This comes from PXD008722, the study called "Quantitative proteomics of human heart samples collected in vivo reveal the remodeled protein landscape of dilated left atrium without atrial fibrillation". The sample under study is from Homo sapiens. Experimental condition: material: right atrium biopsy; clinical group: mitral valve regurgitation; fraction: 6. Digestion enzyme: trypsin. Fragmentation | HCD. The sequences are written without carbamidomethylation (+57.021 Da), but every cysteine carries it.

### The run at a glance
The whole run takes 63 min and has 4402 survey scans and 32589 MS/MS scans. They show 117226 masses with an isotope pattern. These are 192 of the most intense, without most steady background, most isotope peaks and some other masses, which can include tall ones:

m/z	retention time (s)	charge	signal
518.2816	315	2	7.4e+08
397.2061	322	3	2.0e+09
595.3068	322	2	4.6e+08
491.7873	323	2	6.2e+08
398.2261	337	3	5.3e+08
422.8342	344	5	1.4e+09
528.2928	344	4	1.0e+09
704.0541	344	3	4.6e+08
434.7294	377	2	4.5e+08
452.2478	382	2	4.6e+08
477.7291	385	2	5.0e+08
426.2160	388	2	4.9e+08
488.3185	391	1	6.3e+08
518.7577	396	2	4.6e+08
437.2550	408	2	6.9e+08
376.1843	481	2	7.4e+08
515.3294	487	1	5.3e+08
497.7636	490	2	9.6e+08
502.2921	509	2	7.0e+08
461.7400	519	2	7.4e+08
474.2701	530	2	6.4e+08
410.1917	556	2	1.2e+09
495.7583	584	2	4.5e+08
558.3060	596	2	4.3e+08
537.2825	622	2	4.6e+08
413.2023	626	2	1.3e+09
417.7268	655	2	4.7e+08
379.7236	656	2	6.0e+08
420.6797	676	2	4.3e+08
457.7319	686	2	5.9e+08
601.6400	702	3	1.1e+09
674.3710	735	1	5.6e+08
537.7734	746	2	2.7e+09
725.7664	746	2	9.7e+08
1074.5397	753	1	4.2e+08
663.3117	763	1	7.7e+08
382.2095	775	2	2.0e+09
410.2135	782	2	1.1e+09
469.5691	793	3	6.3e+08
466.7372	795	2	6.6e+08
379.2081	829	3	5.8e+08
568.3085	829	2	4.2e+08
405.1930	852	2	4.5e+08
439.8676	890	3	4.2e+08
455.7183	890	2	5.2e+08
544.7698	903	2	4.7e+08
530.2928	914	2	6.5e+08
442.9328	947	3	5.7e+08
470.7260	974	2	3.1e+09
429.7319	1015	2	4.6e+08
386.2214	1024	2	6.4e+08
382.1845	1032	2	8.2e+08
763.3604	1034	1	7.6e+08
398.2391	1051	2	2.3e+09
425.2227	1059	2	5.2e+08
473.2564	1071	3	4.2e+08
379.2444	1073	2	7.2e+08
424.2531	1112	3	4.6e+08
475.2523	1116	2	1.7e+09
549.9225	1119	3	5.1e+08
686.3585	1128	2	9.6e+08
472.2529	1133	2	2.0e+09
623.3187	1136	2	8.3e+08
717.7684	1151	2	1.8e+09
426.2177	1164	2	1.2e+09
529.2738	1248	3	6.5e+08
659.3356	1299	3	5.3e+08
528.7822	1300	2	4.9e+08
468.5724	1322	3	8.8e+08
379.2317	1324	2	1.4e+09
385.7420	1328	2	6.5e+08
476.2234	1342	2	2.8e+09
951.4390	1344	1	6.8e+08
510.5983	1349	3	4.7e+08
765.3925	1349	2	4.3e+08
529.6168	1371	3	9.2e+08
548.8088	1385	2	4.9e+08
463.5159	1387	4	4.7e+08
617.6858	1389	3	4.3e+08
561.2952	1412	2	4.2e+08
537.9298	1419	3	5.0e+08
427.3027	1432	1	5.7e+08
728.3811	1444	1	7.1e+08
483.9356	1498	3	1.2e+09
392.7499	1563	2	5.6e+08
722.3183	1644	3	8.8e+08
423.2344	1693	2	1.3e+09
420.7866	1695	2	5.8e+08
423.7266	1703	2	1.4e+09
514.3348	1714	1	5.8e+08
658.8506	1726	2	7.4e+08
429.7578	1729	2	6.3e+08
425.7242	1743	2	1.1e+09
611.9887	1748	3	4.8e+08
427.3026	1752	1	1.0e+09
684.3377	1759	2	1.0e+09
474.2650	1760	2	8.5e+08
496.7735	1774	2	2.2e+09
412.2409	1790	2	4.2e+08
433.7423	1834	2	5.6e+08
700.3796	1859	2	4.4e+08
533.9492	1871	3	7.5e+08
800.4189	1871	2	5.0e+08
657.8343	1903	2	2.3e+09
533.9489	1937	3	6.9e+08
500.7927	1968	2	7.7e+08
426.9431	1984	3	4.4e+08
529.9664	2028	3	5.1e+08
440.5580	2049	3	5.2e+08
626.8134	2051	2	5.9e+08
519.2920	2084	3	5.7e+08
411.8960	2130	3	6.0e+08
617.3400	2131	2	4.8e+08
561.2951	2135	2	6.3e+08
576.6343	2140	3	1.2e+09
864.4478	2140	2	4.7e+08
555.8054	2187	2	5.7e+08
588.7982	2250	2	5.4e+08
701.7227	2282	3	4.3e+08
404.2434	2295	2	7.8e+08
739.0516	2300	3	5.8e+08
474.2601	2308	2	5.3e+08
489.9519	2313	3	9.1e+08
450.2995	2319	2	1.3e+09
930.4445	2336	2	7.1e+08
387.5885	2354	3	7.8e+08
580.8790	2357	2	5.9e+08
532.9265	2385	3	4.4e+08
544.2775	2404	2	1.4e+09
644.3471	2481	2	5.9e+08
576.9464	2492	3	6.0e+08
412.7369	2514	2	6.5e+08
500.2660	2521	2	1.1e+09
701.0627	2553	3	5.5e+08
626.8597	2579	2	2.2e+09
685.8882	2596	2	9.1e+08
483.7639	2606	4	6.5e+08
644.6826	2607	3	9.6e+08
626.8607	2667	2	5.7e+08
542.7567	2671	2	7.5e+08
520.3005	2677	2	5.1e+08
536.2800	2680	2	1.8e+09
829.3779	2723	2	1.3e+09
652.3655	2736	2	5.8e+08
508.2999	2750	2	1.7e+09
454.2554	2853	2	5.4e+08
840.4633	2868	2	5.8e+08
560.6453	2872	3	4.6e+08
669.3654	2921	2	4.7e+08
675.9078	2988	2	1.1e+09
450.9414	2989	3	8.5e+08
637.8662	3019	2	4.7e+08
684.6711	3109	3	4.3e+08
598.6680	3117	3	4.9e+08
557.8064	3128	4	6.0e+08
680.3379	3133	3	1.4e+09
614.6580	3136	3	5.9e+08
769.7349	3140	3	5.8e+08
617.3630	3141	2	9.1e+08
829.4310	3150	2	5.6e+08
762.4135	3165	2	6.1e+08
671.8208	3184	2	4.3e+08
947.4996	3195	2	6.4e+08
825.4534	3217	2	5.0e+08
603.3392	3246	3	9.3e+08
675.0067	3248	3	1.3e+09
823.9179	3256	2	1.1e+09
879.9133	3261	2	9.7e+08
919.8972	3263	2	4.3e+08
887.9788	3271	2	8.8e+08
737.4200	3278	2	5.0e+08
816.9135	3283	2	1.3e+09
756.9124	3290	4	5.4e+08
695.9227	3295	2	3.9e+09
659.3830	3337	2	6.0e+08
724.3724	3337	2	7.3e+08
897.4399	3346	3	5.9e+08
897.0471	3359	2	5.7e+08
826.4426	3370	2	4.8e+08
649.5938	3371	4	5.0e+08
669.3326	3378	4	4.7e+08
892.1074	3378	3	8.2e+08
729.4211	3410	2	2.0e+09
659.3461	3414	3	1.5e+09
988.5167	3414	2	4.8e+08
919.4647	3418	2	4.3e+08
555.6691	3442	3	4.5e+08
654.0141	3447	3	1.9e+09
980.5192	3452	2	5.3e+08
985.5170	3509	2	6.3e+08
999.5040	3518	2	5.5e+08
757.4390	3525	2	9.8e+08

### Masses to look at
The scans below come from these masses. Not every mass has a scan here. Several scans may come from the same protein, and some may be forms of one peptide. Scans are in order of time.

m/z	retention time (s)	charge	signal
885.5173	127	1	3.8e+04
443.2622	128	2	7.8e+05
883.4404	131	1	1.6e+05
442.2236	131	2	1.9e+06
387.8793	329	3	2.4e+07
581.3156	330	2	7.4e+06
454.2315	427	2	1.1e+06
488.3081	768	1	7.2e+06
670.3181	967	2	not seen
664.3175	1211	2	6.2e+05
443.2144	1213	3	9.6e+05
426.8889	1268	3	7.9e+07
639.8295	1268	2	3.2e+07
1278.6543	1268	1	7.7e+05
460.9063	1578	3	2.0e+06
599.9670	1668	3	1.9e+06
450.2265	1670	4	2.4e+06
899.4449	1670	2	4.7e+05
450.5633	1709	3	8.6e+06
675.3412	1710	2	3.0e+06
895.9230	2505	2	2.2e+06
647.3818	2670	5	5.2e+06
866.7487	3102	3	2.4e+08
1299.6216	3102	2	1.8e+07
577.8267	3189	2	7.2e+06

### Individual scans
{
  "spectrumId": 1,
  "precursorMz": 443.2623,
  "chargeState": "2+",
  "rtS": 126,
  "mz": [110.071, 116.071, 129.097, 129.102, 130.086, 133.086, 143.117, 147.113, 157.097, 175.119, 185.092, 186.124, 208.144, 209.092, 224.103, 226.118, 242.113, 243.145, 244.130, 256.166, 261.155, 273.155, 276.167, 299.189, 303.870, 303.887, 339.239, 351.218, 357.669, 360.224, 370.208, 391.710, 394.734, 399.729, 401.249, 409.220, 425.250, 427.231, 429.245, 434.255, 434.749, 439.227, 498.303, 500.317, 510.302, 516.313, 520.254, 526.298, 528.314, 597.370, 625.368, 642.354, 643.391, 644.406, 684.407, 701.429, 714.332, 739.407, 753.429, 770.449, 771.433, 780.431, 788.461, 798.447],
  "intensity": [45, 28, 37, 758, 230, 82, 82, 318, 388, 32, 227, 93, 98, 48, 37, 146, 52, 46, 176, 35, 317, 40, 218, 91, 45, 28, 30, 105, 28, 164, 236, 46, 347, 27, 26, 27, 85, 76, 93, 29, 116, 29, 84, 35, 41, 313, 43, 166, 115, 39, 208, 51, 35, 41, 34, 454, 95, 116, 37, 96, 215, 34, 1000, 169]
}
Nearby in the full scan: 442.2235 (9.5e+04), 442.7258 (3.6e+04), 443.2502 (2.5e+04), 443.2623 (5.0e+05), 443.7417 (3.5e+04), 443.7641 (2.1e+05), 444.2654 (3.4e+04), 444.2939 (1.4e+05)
Matched peaks: 129.102 -> y1-18; 130.086 -> y1-17; 147.113 -> y1; 157.097 -> a2; 185.092 -> b2; 186.124 -> int(GK); 224.103 -> b3-18; 242.113 -> b3; 243.145 -> y2-18; 244.130 -> y2-17; 256.166 -> int(GVV); 261.155 -> y2; 273.155 -> int(SGK); 351.218 -> y7^2; 360.224 -> y3; 370.208 -> b4; 394.734 -> y8^2; 409.220 -> b5-18; 427.231 -> b5; 434.255 -> p-18^2; 434.749 -> p-17^2; 498.303 -> a6; 516.313 -> y5; 526.298 -> b6; 597.370 -> a7; 625.368 -> b7; 644.406 -> y6; 684.407 -> y7-17; 701.429 -> y7; 739.407 -> b8; 770.449 -> y8-18; 771.433 -> y8-17; 788.461 -> y8
Likeliest peptide: PSGKGVVNK
Posterior probability: 99%

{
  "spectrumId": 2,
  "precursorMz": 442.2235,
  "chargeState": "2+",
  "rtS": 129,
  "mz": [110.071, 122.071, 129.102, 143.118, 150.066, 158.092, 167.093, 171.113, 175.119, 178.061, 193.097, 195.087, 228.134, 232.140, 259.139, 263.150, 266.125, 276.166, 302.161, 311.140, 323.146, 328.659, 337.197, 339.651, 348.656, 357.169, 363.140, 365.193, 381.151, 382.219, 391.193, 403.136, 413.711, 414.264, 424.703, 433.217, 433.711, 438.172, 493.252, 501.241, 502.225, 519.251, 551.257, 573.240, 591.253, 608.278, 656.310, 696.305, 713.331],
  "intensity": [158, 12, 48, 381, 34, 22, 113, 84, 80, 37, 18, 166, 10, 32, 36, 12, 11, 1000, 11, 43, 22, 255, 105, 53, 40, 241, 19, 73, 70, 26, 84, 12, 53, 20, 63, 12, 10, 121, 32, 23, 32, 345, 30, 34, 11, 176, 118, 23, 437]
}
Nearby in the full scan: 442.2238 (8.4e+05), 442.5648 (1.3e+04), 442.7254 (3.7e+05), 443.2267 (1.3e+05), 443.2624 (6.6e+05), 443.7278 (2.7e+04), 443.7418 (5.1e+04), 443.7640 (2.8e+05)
Matched peaks: 110.071 -> imm(H); 143.118 -> a2; 158.092 -> y1-17; 167.093 -> int(GH-28); 171.113 -> b2; 175.119 -> y1; 195.087 -> int(GH); 228.134 -> b3; 259.139 -> y2-17; 266.125 -> int(HQ); 276.166 -> y2; 323.146 -> int(GHQ); 328.659 -> y5^2; 337.197 -> a4; 348.656 -> y6-17^2; 357.169 -> y6^2; 365.193 -> b4; 381.151 -> int(HQD); 391.193 -> y3; 413.711 -> y7^2; 433.217 -> p-18^2; 433.711 -> p-17^2; 438.172 -> int(GHQD); 493.252 -> b5; 501.241 -> y4-18; 502.225 -> y4-17; 519.251 -> y4; 591.253 -> b6-17; 608.278 -> b6; 656.310 -> y5; 696.305 -> y6-17; 713.331 -> y6
Likeliest peptide: GLGHQDTR
Posterior probability: 99%

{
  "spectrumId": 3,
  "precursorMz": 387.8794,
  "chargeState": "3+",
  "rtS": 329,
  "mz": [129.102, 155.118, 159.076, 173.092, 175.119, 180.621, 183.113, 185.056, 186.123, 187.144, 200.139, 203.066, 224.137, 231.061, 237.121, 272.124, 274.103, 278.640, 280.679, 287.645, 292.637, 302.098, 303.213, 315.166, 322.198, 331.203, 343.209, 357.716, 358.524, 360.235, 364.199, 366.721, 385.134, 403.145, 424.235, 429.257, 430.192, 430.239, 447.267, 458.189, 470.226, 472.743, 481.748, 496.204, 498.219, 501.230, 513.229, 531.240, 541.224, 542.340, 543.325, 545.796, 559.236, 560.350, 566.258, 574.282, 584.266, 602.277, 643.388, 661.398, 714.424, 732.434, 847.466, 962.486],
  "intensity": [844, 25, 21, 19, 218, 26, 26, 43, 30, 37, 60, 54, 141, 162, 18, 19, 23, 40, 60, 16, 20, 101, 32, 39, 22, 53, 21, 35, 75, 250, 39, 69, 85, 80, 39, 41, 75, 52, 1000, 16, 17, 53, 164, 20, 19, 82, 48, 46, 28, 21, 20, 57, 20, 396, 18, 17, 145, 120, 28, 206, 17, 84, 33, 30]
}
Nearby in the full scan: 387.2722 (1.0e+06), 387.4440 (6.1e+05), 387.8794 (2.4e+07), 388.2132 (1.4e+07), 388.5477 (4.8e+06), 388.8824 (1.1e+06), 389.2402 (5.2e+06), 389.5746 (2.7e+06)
Matched peaks: 173.092 -> int(AT); 175.119 -> y1; 180.621 -> y3^2; 183.113 -> b2-17; 186.123 -> int(GK); 200.139 -> b2; 203.066 -> int(DD-28); 224.137 -> y4^2; 231.061 -> int(DD); 280.679 -> y5^2; 292.637 -> b6-18^2; 302.098 -> int(DDA); 303.213 -> y2; 315.166 -> b3; 322.198 -> y6-18^2; 331.203 -> y6^2; 343.209 -> y3-17; 357.716 -> y7-18^2; 360.235 -> y3; 364.199 -> y10^3; 366.721 -> y7^2; 403.145 -> int(DDAT); 424.235 -> y8^2; 429.257 -> y4-18; 430.192 -> b4; 430.239 -> y4-17; 447.267 -> y4; 472.743 -> y9-18^2; 481.748 -> y9^2; 501.230 -> b5; 542.340 -> y5-18; 543.325 -> y5-17; 545.796 -> y10^2; 560.350 -> y5; 574.282 -> a6; 584.266 -> b6-18; 602.277 -> b6; 643.388 -> y6-18; 661.398 -> y6; 714.424 -> y7-18; 732.434 -> y7; 847.466 -> y8; 962.486 -> y9
Likeliest peptide: AKDDATLSGKR
Posterior probability: 99%

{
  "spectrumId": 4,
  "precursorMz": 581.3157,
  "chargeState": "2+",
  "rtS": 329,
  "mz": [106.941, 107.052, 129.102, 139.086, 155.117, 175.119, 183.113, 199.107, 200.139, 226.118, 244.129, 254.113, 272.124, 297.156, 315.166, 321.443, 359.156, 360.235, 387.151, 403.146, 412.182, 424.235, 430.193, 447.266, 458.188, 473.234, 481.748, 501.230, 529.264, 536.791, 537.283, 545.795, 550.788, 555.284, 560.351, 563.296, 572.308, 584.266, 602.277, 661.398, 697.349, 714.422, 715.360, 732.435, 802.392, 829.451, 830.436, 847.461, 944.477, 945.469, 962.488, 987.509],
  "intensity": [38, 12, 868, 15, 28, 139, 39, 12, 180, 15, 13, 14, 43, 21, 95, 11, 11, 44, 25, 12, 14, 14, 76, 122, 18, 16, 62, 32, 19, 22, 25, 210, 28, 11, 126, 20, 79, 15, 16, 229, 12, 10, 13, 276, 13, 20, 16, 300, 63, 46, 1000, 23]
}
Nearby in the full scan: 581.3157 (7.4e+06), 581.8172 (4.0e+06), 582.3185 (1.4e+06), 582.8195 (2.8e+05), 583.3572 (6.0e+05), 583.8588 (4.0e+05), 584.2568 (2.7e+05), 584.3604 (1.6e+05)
Same neutral mass as scan 3, in a different charge state and at about the same time. Recurring here: scan 3's y5, y6, y7, y8, y8^2, y9, y9^2 and y10^2.
Matched peaks: 175.119 -> y1; 183.113 -> b2-17; 200.139 -> b2; 244.129 -> int(KD); 297.156 -> b3-18; 315.166 -> b3; 359.156 -> int(KDD); 360.235 -> y3; 403.146 -> int(DDAT); 412.182 -> b4-18; 424.235 -> y8^2; 430.193 -> b4; 447.266 -> y4; 473.234 -> y9-17^2; 481.748 -> y9^2; 501.230 -> b5; 536.791 -> y10-18^2; 537.283 -> y10-17^2; 545.795 -> y10^2; 560.351 -> y5; 572.308 -> p-18^2; 584.266 -> b6-18; 602.277 -> b6; 661.398 -> y6; 697.349 -> b7-18; 714.422 -> y7-18; 715.360 -> b7; 732.435 -> y7; 802.392 -> b8; 829.451 -> y8-18; 830.436 -> y8-17; 847.461 -> y8; 944.477 -> y9-18; 945.469 -> y9-17; 962.488 -> y9; 987.509 -> b10
Likeliest peptide: AKDDATLSGKR
Posterior probability: 99%

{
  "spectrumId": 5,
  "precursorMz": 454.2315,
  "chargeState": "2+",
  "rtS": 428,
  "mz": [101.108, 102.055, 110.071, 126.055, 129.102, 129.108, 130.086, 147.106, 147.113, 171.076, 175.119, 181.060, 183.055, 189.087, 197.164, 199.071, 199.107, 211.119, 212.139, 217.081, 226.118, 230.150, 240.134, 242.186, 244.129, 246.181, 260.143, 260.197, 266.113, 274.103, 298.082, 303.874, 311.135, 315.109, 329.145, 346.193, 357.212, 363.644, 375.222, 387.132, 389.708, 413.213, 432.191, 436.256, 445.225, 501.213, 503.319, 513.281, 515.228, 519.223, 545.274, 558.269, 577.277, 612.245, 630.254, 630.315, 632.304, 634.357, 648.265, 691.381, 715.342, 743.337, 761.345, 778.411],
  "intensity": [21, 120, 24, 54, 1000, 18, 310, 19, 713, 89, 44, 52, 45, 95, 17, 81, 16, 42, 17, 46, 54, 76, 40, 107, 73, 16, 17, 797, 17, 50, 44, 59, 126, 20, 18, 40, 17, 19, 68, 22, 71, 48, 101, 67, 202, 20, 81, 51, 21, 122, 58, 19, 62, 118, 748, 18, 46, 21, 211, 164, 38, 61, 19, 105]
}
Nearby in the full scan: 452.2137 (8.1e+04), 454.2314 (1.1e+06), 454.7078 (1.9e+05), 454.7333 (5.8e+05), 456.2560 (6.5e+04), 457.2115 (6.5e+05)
Matched peaks: 101.108 -> imm(K); 102.055 -> a1; 129.102 -> y1-18; 130.086 -> y1-17; 147.113 -> y1; 189.087 -> a2; 199.071 -> b2-18; 217.081 -> b2; 242.186 -> y2-18; 244.129 -> int(KD); 260.143 -> int(MK); 260.197 -> y2; 274.103 -> b3; 346.193 -> y6^2; 357.212 -> y3-18; 375.222 -> y3; 387.132 -> b4-18; 389.708 -> y7^2; 432.191 -> int(GMKD); 445.225 -> p-18^2; 503.319 -> y4; 515.228 -> b5-18; 630.254 -> b6-18; 634.357 -> y5; 648.265 -> b6; 691.381 -> y6; 743.337 -> b7-18; 761.345 -> b7; 778.411 -> y7
Likeliest peptide: ESGMKDIK
Posterior probability: 99%

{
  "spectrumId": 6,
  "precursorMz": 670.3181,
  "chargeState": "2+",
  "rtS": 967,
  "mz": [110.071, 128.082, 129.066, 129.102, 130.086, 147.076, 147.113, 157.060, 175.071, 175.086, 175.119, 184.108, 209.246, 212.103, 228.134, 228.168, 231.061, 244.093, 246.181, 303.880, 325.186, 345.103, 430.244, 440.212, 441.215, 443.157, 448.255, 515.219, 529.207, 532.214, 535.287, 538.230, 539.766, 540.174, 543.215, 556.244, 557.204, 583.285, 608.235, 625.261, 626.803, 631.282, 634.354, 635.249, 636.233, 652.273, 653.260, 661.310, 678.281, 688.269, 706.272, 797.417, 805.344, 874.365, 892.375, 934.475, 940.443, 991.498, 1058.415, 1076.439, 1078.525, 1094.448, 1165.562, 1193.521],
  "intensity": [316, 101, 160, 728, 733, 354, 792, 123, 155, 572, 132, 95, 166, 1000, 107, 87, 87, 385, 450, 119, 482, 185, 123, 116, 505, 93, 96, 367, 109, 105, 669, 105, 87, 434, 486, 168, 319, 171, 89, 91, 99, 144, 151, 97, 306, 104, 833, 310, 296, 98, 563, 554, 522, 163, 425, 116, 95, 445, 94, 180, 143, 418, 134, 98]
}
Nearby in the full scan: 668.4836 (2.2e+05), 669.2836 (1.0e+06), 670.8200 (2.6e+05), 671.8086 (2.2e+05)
Matched peaks: 110.071 -> imm(H); 129.102 -> y1-18; 130.086 -> y1-17; 147.076 -> a2; 147.113 -> y1; 157.060 -> b2-18; 175.071 -> b2; 228.168 -> y2-18; 244.093 -> b3-18; 246.181 -> y2; 430.244 -> y3-18; 448.255 -> y3; 515.219 -> a6; 535.287 -> y4; 539.766 -> y9^2; 543.215 -> b6; 583.285 -> y10^2; 626.803 -> y11^2; 634.354 -> y5; 661.310 -> p-18^2; 678.281 -> a7; 688.269 -> b7-18; 706.272 -> b7; 797.417 -> y6; 805.344 -> b8; 874.365 -> b9-18; 892.375 -> b9; 934.475 -> y7; 991.498 -> y8; 1076.439 -> b10-18; 1078.525 -> y9; 1094.448 -> b10; 1165.562 -> y10; 1193.521 -> b11
Likeliest peptide: SSSSGHYVSW[Oxidation]VK
Posterior probability: 90%

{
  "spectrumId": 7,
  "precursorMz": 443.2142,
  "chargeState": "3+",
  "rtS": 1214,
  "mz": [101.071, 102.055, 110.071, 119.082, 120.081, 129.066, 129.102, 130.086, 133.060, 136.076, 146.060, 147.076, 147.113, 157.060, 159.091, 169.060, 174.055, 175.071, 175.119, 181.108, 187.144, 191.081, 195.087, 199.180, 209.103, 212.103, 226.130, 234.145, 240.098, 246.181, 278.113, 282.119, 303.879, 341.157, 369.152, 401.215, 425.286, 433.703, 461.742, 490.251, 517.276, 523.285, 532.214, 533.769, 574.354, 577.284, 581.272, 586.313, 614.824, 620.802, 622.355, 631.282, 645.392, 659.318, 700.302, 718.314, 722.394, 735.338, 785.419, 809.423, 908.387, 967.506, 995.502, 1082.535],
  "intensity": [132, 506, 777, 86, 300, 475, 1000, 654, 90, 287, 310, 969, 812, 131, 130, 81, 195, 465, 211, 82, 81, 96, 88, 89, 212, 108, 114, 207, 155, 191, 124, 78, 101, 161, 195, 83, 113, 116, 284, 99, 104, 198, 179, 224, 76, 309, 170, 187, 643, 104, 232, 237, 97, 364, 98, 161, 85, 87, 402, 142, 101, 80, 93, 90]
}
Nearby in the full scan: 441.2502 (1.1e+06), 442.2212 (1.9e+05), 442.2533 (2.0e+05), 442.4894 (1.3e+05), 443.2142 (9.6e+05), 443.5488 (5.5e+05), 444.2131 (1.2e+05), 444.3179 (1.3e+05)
Compared with scan 6, this peptide measures about 12.00 Da lighter. Recurring here: that scan's b2, y1 and y2. Shifted by that mass, divided by the ion's charge: that scan's y4 to 523.285, y5 to 622.355, y6 to 785.419, y9^2 to 533.769, y10^2 to 577.284.
Matched peaks: 110.071 -> imm(H); 129.102 -> y1-18; 130.086 -> y1-17; 136.076 -> imm(Y); 147.076 -> a2; 147.113 -> y1; 157.060 -> b2-18; 159.091 -> imm(W); 175.071 -> b2; 195.087 -> int(GH); 246.181 -> y2; 278.113 -> int(SW[Trp->Kynurenin]); 282.119 -> int(SGH); 369.152 -> int(SSGH); 461.742 -> y7^2; 490.251 -> y8^2; 523.285 -> y4; 533.769 -> y9^2; 577.284 -> y10^2; 620.802 -> y11^2; 622.355 -> y5; 785.419 -> y6
Likeliest peptide: SSSSGHYVSW[Trp->Kynurenin]VK
Posterior probability: 90%

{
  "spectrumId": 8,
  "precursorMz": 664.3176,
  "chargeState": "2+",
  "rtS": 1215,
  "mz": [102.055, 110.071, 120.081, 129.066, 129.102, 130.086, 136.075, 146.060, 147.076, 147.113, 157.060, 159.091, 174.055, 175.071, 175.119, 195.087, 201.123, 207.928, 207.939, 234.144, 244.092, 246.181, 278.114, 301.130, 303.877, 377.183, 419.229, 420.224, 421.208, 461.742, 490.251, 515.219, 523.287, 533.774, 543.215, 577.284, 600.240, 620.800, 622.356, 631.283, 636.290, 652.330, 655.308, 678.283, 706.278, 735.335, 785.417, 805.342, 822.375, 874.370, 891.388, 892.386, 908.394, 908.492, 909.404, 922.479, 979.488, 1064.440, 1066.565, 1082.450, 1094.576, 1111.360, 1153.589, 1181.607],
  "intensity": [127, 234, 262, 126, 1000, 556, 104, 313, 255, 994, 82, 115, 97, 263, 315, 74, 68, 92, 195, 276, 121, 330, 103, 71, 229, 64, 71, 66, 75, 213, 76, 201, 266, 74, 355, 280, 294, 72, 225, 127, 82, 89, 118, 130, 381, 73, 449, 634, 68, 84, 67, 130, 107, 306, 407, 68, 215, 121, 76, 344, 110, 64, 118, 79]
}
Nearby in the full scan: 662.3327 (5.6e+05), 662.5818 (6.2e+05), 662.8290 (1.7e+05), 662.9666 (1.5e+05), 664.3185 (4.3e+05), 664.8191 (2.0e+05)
Same neutral mass as scan 7, in a different charge state and at about the same time. Recurring here: that scan's y4, y5, y6, y7^2, y8^2, y9^2, y10^2 and y11^2.
Matched peaks: 110.071 -> imm(H); 129.102 -> y1-18; 130.086 -> y1-17; 136.075 -> imm(Y); 147.076 -> a2; 147.113 -> y1; 157.060 -> b2-18; 159.091 -> imm(W); 175.071 -> b2; 195.087 -> int(GH); 244.092 -> b3-18; 246.181 -> y2; 278.114 -> int(SW[Trp->Kynurenin]); 301.130 -> int(HY); 377.183 -> int(VSW[Trp->Kynurenin]); 419.229 -> y3-17; 461.742 -> y7^2; 490.251 -> y8^2; 515.219 -> a6; 523.287 -> y4; 533.774 -> y9^2; 543.215 -> b6; 577.284 -> y10^2; 620.800 -> y11^2; 622.356 -> y5; 655.308 -> p-18^2; 678.283 -> a7; 706.278 -> b7; 785.417 -> y6; 805.342 -> b8; 874.370 -> b9-18; 892.386 -> b9; 922.479 -> y7; 1064.440 -> b10-18; 1082.450 -> b10
Likeliest peptide: SSSSGHYVSW[Trp->Kynurenin]VK
Posterior probability: 90%

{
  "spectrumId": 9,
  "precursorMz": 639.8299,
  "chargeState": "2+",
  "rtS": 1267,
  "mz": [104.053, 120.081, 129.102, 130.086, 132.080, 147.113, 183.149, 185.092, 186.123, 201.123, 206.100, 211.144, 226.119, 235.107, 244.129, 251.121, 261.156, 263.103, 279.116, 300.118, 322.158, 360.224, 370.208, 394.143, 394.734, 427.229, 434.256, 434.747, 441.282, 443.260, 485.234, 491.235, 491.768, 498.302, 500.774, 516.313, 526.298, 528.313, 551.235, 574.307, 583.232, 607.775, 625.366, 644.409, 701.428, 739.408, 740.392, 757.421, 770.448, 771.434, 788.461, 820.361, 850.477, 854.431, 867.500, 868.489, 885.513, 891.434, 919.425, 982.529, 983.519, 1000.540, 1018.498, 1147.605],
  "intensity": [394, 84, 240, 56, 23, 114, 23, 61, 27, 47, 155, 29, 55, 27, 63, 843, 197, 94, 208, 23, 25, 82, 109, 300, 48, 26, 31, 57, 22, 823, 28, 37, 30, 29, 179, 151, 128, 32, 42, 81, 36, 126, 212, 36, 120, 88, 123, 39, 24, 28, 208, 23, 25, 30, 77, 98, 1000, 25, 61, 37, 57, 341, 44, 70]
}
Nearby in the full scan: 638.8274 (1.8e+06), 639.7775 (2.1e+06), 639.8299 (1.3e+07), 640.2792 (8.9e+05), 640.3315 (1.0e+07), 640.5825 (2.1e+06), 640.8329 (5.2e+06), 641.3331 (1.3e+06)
Relative to scan 1, the neutral mass is about 393.14 Da heavier. Shared peaks include that scan's y1, y2, y3, y5, y6, y7, y8 and y8^2. Moved by the same mass: that scan's b5 to 820.361 (b8 here), b6 to 919.425 (b9 here), b7 to 1018.498 (b10 here).
Matched peaks: 104.053 -> imm(M); 120.081 -> imm(F); 129.102 -> y1-18; 130.086 -> y1-17; 147.113 -> y1; 185.092 -> int(PS); 186.123 -> int(GK); 235.107 -> int(FD-28); 244.129 -> y2-17; 251.121 -> a2; 261.156 -> y2; 263.103 -> int(FD); 279.116 -> b2; 300.118 -> int(DPS); 360.224 -> y3; 370.208 -> int(PSGK); 394.143 -> b3; 394.734 -> y8^2; 427.229 -> int(PSGKG); 434.256 -> y9-18^2; 434.747 -> y9-17^2; 441.282 -> y4-18; 443.260 -> y9^2; 491.768 -> y10-18^2; 500.774 -> y10^2; 516.313 -> y5; 526.298 -> int(PSGKGV); 574.307 -> y11^2; 644.409 -> y6; 701.428 -> y7; 770.448 -> y8-18; 771.434 -> y8-17; 788.461 -> y8; 820.361 -> b8; 867.500 -> y9-18; 868.489 -> y9-17; 885.513 -> y9; 891.434 -> a9; 919.425 -> b9; 982.529 -> y10-18; 983.519 -> y10-17; 1000.540 -> y10; 1018.498 -> b10; 1147.605 -> y11
Likeliest peptide: MFDPSGKGVVNK
Posterior probability: 99%

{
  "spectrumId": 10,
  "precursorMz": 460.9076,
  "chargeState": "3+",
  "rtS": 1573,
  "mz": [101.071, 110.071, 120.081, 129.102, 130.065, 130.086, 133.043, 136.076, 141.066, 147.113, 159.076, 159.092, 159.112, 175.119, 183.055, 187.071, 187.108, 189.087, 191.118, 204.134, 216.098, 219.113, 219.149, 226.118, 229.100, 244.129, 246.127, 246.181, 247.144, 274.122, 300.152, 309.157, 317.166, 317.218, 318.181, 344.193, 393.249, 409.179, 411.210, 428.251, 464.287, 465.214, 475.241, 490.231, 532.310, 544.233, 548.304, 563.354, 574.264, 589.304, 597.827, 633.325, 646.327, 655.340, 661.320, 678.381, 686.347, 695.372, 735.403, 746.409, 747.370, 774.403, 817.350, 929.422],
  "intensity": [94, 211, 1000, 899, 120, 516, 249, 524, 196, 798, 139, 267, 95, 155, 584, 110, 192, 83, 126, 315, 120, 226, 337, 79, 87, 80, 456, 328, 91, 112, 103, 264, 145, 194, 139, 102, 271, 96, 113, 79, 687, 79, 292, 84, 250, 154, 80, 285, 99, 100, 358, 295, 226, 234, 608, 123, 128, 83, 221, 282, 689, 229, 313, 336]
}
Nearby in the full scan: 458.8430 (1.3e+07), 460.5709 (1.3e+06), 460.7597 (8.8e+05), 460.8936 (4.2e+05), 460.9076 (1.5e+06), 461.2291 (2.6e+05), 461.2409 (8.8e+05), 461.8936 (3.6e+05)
Matched peaks: 101.071 -> imm(Q); 129.102 -> y1-18; 130.086 -> y1-17; 136.076 -> imm(Y); 147.113 -> y1; 159.076 -> a2; 159.112 -> y3^2; 187.071 -> b2; 187.108 -> y2-17; 204.134 -> y2; 300.152 -> b3; 317.218 -> y3; 428.251 -> y4-17; 532.310 -> y5; 597.827 -> y10^2; 655.340 -> y11^2; 686.347 -> b6; 695.372 -> y6
Likeliest peptide: ADLRETYSQLGK
Posterior probability: 99%

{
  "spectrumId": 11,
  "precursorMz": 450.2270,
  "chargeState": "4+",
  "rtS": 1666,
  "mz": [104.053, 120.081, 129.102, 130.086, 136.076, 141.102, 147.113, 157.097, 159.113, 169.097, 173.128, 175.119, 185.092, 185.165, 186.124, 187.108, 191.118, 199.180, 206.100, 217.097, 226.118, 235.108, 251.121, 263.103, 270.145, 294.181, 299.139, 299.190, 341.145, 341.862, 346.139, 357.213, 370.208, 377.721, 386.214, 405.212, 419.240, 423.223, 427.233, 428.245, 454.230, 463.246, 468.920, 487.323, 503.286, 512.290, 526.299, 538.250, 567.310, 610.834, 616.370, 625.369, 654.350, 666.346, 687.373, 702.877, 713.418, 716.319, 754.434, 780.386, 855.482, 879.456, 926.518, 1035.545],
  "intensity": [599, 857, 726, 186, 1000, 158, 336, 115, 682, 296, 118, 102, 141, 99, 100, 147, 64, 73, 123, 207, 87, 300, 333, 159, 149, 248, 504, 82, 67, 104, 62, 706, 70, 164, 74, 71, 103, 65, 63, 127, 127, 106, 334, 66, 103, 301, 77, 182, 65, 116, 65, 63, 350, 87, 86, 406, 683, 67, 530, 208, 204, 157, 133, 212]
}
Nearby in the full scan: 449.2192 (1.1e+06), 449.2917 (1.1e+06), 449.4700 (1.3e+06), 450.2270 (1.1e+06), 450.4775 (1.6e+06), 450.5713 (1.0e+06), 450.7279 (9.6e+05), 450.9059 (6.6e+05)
Against scan 9, this peptide measures about 519.23 Da heavier. Shared peaks include that scan's y1. Shifted by that mass, divided by the ion's charge: scan 9's y2 to 780.386 (y6 here), y3 to 879.456 (y7 here), y5 to 1035.545 (y9 here), y8^2 to 654.350 (y12^2 here), y9^2 to 702.877 (y13^2 here).
Matched peaks: 104.053 -> imm(M); 120.081 -> imm(F); 129.102 -> y1-18; 130.086 -> y1-17; 147.113 -> y1; 251.121 -> a2; 294.181 -> y2; 370.208 -> int(PSGK); 405.212 -> y3-18; 423.223 -> y3; 427.233 -> int(PSGKG); 468.920 -> y13^3; 526.299 -> int(PSGKGV); 538.250 -> y4; 610.834 -> y11^2; 654.350 -> y12^2; 666.346 -> y5; 702.877 -> y13^2; 780.386 -> y6; 879.456 -> y7; 1035.545 -> y9
Likeliest peptide: MFDPSGKGVVNKDEFK
Posterior probability: 99%

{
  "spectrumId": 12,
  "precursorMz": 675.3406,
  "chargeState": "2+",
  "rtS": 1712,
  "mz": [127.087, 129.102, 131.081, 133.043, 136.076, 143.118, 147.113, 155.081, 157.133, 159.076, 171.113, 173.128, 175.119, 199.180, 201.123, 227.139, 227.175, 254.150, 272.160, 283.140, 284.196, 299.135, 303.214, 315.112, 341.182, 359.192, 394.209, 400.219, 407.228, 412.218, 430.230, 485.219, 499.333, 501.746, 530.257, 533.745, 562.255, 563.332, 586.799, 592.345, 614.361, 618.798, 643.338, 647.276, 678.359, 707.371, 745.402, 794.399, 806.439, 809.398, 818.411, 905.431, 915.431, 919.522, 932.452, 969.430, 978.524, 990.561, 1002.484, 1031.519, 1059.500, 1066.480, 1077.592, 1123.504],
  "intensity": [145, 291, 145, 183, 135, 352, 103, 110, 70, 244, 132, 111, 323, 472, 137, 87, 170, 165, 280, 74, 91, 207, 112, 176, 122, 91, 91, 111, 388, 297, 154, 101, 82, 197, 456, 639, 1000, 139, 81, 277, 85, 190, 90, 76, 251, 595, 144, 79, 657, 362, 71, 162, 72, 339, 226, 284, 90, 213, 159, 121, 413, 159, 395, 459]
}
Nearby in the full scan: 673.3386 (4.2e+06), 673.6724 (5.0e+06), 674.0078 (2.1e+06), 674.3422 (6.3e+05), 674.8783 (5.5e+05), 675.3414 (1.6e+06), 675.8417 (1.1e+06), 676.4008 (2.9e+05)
Matched peaks: 133.043 -> imm(C(cam)); 175.119 -> y1; 199.180 -> a2; 227.175 -> b2; 284.196 -> b3; 303.214 -> y2; 315.112 -> int(GPC); 485.219 -> y7^2; 499.333 -> y4-64; 501.746 -> y8-64^2; 530.257 -> y9-64^2; 533.745 -> y8^2; 562.255 -> y9^2; 563.332 -> y4; 586.799 -> y10-64^2; 614.361 -> y5-64; 618.798 -> y10^2; 643.338 -> p-64^2; 678.359 -> y5; 745.402 -> y6-64; 809.398 -> y6; 905.431 -> y7-64; 969.430 -> y7; 1002.484 -> y8-64; 1059.500 -> y9-64; 1066.480 -> y8; 1123.504 -> y9
Likeliest peptide: LLGPCMDIM[Oxidation]KR
Posterior probability: 99%

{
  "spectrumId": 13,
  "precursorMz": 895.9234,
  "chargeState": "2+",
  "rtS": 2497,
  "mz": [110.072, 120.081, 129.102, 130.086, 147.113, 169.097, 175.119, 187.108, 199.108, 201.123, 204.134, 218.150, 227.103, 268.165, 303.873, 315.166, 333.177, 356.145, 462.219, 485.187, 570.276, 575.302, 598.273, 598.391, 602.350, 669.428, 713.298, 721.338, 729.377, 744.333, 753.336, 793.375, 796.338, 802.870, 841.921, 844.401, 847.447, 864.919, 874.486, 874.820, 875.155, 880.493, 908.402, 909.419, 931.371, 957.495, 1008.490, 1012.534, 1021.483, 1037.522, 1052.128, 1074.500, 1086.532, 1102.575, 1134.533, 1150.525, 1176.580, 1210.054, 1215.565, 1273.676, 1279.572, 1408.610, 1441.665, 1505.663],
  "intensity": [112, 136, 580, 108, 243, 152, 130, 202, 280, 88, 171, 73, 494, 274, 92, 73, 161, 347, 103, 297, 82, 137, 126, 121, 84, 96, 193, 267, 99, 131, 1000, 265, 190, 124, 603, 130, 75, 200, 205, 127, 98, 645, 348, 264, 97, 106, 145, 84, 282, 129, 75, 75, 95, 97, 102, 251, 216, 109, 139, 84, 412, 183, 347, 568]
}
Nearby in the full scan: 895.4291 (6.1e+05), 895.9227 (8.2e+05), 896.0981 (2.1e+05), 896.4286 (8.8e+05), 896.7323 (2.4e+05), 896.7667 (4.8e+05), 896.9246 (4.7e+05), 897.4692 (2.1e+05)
Matched peaks: 129.102 -> y1-18; 130.086 -> y1-17; 147.113 -> y1; 169.097 -> b2-18; 187.108 -> b2; 199.108 -> int(PE-28); 204.134 -> y2; 227.103 -> int(PE); 268.165 -> b3-18; 315.166 -> y3-18; 333.177 -> y3; 356.145 -> int(PEE); 462.219 -> y4; 485.187 -> int(PEEE); 575.302 -> y5; 598.273 -> int(PEEEL); 713.298 -> int(PEEELD); 721.338 -> y13-64^2; 729.377 -> y7-64; 744.333 -> y13-18^2; 753.336 -> y13^2; 793.375 -> y7; 802.870 -> y14^2; 844.401 -> y8-64; 908.402 -> y8; 1021.483 -> y9; 1086.532 -> y10-64; 1150.525 -> y10; 1215.565 -> y11-64; 1279.572 -> y11; 1408.610 -> y12; 1441.665 -> y13-64; 1505.663 -> y13
Likeliest peptide: VSVPEEELDAM[Oxidation]LQ[Deamidated]EGK
Posterior probability: 99%

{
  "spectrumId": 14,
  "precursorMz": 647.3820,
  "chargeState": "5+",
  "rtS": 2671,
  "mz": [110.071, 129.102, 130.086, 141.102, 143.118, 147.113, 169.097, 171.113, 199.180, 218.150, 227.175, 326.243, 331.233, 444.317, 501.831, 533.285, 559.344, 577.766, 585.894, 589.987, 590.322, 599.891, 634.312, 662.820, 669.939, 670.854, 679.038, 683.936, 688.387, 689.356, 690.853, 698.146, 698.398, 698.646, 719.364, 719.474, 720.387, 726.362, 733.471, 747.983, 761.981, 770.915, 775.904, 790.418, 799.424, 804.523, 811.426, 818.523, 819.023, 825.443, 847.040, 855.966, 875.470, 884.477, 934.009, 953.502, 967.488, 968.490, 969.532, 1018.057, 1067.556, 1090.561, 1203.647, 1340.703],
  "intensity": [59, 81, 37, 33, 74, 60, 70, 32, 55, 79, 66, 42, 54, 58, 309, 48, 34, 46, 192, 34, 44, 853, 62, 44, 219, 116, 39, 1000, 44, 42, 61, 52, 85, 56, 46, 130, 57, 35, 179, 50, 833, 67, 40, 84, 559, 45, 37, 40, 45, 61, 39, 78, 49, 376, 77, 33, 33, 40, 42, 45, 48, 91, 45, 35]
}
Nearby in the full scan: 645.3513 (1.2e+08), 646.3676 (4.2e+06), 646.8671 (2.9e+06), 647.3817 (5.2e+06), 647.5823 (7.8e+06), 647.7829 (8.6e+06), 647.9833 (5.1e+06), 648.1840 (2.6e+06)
Matched peaks: 110.071 -> imm(H); 129.102 -> y1-18; 130.086 -> y1-17; 141.102 -> int(PA-28); 143.118 -> int(AV-28); 147.113 -> y1; 169.097 -> int(PA); 171.113 -> int(AV); 199.180 -> int(IL-28); 218.150 -> y2; 227.175 -> int(IL); 331.233 -> y3; 444.317 -> y4; 501.831 -> b9^2; 533.285 -> y14^3; 559.344 -> y5; 589.987 -> y16^3; 590.322 -> y16^3 isotope; 599.891 -> b11^2; 670.854 -> y11^2; 679.038 -> y19^3; 683.936 -> b13^2; 688.387 -> y6; 720.387 -> y12^2; 733.471 -> b14^2; 761.981 -> b15^2; 770.915 -> y13^2; 790.418 -> y14-18^2; 799.424 -> y14^2; 818.523 -> b16^2; 819.023 -> b16^2 isotope; 825.443 -> y7; 847.040 -> b17^2; 855.966 -> y15^2; 875.470 -> y16-18^2; 884.477 -> y16^2; 934.009 -> y17^2; 953.502 -> y8; 969.532 -> y18^2; 1018.057 -> y19^2; 1090.561 -> y9; 1203.647 -> y10; 1340.703 -> y11
Likeliest peptide: LRLVGRPPLPVPAVGIGTVHLHQHEDILAK
Posterior probability: 99%

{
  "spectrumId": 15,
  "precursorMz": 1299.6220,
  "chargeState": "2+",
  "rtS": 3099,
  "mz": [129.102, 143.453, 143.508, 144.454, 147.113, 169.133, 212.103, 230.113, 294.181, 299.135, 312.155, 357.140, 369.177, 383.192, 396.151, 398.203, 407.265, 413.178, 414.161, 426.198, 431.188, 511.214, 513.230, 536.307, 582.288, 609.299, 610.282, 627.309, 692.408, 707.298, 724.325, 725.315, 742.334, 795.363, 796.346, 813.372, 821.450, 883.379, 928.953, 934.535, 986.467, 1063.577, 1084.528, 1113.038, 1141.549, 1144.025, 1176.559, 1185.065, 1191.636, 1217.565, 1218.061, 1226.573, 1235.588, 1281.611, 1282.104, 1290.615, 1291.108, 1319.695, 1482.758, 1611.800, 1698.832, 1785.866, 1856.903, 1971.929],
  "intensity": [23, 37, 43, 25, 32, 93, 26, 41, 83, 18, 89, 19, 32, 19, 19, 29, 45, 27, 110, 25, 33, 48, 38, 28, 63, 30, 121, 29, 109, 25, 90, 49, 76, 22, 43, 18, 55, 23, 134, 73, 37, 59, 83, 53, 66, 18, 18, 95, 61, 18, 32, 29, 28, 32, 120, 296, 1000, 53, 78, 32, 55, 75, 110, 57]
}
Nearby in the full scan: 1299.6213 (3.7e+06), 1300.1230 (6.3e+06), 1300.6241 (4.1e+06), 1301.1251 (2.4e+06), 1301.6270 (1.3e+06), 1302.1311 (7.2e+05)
Matched peaks: 129.102 -> y1-18; 147.113 -> y1; 212.103 -> b2-18; 230.113 -> b2; 294.181 -> y2; 299.135 -> b3-18; 312.155 -> int(PVD); 357.140 -> b4-17; 369.177 -> int(GPVD); 383.192 -> int(PVDA); 407.265 -> y3; 413.178 -> b5-18; 414.161 -> b5-17; 431.188 -> b5; 511.214 -> b6-17; 536.307 -> y4; 609.299 -> b7-18; 610.282 -> b7-17; 627.309 -> b7; 692.408 -> y5; 724.325 -> b8-18; 725.315 -> b8-17; 742.334 -> b8; 795.363 -> b9-18; 796.346 -> b9-17; 813.372 -> b9; 821.450 -> y6; 883.379 -> b10-17; 928.953 -> y15^2; 934.535 -> y7; 986.467 -> y16^2; 1063.577 -> y8; 1084.528 -> y18^2; 1113.038 -> y19^2; 1141.549 -> y20^2; 1144.025 -> b21-18^2; 1176.559 -> y21-17^2; 1185.065 -> y21^2; 1191.636 -> y9; 1217.565 -> b22-18^2; 1218.061 -> b22-17^2; 1226.573 -> b22^2; 1235.588 -> y22^2; 1290.615 -> p-18^2; 1291.108 -> p-17^2; 1319.695 -> y10; 1482.758 -> y11; 1611.800 -> y12; 1698.832 -> y13; 1785.866 -> y14; 1856.903 -> y15; 1971.929 -> y16
Likeliest peptide: QTSGGPVDASSEYQQELERELFK
Posterior probability: 99%

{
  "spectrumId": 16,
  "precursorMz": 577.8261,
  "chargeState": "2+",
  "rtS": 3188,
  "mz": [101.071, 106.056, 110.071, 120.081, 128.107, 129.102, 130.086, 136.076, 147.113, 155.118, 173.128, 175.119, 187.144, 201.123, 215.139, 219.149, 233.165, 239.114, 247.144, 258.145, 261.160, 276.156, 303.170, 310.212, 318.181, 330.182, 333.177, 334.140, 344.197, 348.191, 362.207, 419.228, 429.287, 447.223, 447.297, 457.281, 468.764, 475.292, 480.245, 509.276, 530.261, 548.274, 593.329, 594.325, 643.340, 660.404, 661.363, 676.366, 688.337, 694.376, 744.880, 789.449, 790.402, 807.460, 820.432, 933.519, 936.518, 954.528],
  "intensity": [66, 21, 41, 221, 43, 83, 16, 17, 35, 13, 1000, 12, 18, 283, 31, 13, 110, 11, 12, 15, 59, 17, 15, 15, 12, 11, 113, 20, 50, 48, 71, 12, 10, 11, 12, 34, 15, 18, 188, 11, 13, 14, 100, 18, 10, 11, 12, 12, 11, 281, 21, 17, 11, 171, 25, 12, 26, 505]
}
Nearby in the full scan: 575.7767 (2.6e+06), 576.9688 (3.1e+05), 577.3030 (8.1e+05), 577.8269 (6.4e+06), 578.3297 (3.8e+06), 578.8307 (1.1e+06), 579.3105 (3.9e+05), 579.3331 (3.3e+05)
Matched peaks: 120.081 -> imm(F); 129.102 -> y1-18; 130.086 -> y1-17; 147.113 -> y1; 173.128 -> a2; 187.144 -> int(LT-28); 201.123 -> b2; 215.139 -> int(LT); 219.149 -> int(VF-28); 233.165 -> int(FL-28); 247.144 -> int(VF); 258.145 -> y2-18; 261.160 -> int(FL); 276.156 -> y2; 318.181 -> int(LFG); 330.182 -> b3-18; 333.177 -> y3; 334.140 -> int(FGE); 344.197 -> int(FLT-18); 348.191 -> b3; 362.207 -> int(FLT); 419.228 -> int(TLFG); 447.223 -> int(LFGE); 468.764 -> y8-18^2; 475.292 -> int(FLTL); 480.245 -> y4; 593.329 -> y5; 676.366 -> y6-18; 694.376 -> y6; 789.449 -> y7-18; 807.460 -> y7; 936.518 -> y8-18; 954.528 -> y8
Likeliest peptide: TVFLTLFGEK
Posterior probability: 99%

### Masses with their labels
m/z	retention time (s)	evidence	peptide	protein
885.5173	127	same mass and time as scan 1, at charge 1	PSGKGVVNK	MYL7
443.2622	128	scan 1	PSGKGVVNK	MYL7
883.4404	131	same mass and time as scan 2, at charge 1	GLGHQDTR	RHOT2
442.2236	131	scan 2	GLGHQDTR	RHOT2
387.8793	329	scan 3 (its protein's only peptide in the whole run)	AKDDATLSGKR	PDAP1 (rests on one peptide)
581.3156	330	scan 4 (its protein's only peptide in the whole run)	AKDDATLSGKR	PDAP1 (rests on one peptide)
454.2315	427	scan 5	ESGMKDIK	EMILIN2
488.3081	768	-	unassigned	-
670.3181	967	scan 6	SSSSGHYVSW[Oxidation]VK	USP14
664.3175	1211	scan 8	SSSSGHYVSW[Trp->Kynurenin]VK	USP14
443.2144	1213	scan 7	SSSSGHYVSW[Trp->Kynurenin]VK	USP14
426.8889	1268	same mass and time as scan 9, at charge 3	MFDPSGKGVVNK	MYL7
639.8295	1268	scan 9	MFDPSGKGVVNK	MYL7
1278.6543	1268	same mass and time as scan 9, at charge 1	MFDPSGKGVVNK	MYL7
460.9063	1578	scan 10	ADLRETYSQLGK	MYL7
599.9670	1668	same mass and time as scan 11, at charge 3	MFDPSGKGVVNKDEFK	MYL7
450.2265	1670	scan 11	MFDPSGKGVVNKDEFK	MYL7
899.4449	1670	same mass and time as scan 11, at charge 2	MFDPSGKGVVNKDEFK	MYL7
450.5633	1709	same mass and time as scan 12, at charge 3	LLGPCMDIM[Oxidation]KR	PRKAR2A
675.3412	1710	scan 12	LLGPCMDIM[Oxidation]KR	PRKAR2A
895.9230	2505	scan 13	VSVPEEELDAM[Oxidation]LQ[Deamidated]EGK	MYL7
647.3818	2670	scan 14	LRLVGRPPLPVPAVGIGTVHLHQHEDILAK	DHTKD1
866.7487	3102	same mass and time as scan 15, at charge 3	QTSGGPVDASSEYQQELERELFK	ATP5PF
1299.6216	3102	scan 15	QTSGGPVDASSEYQQELERELFK	ATP5PF
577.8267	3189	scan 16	TVFLTLFGEK	MYL7

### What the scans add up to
- Scans 1, 9, 10, 11, 13 and 16: 6 peptides of Myosin regulatory light chain 2, atrial isoform (MYL7, Q01449). These scans cover residues 55-82, 88-97 and 113-128 of its 175 residues.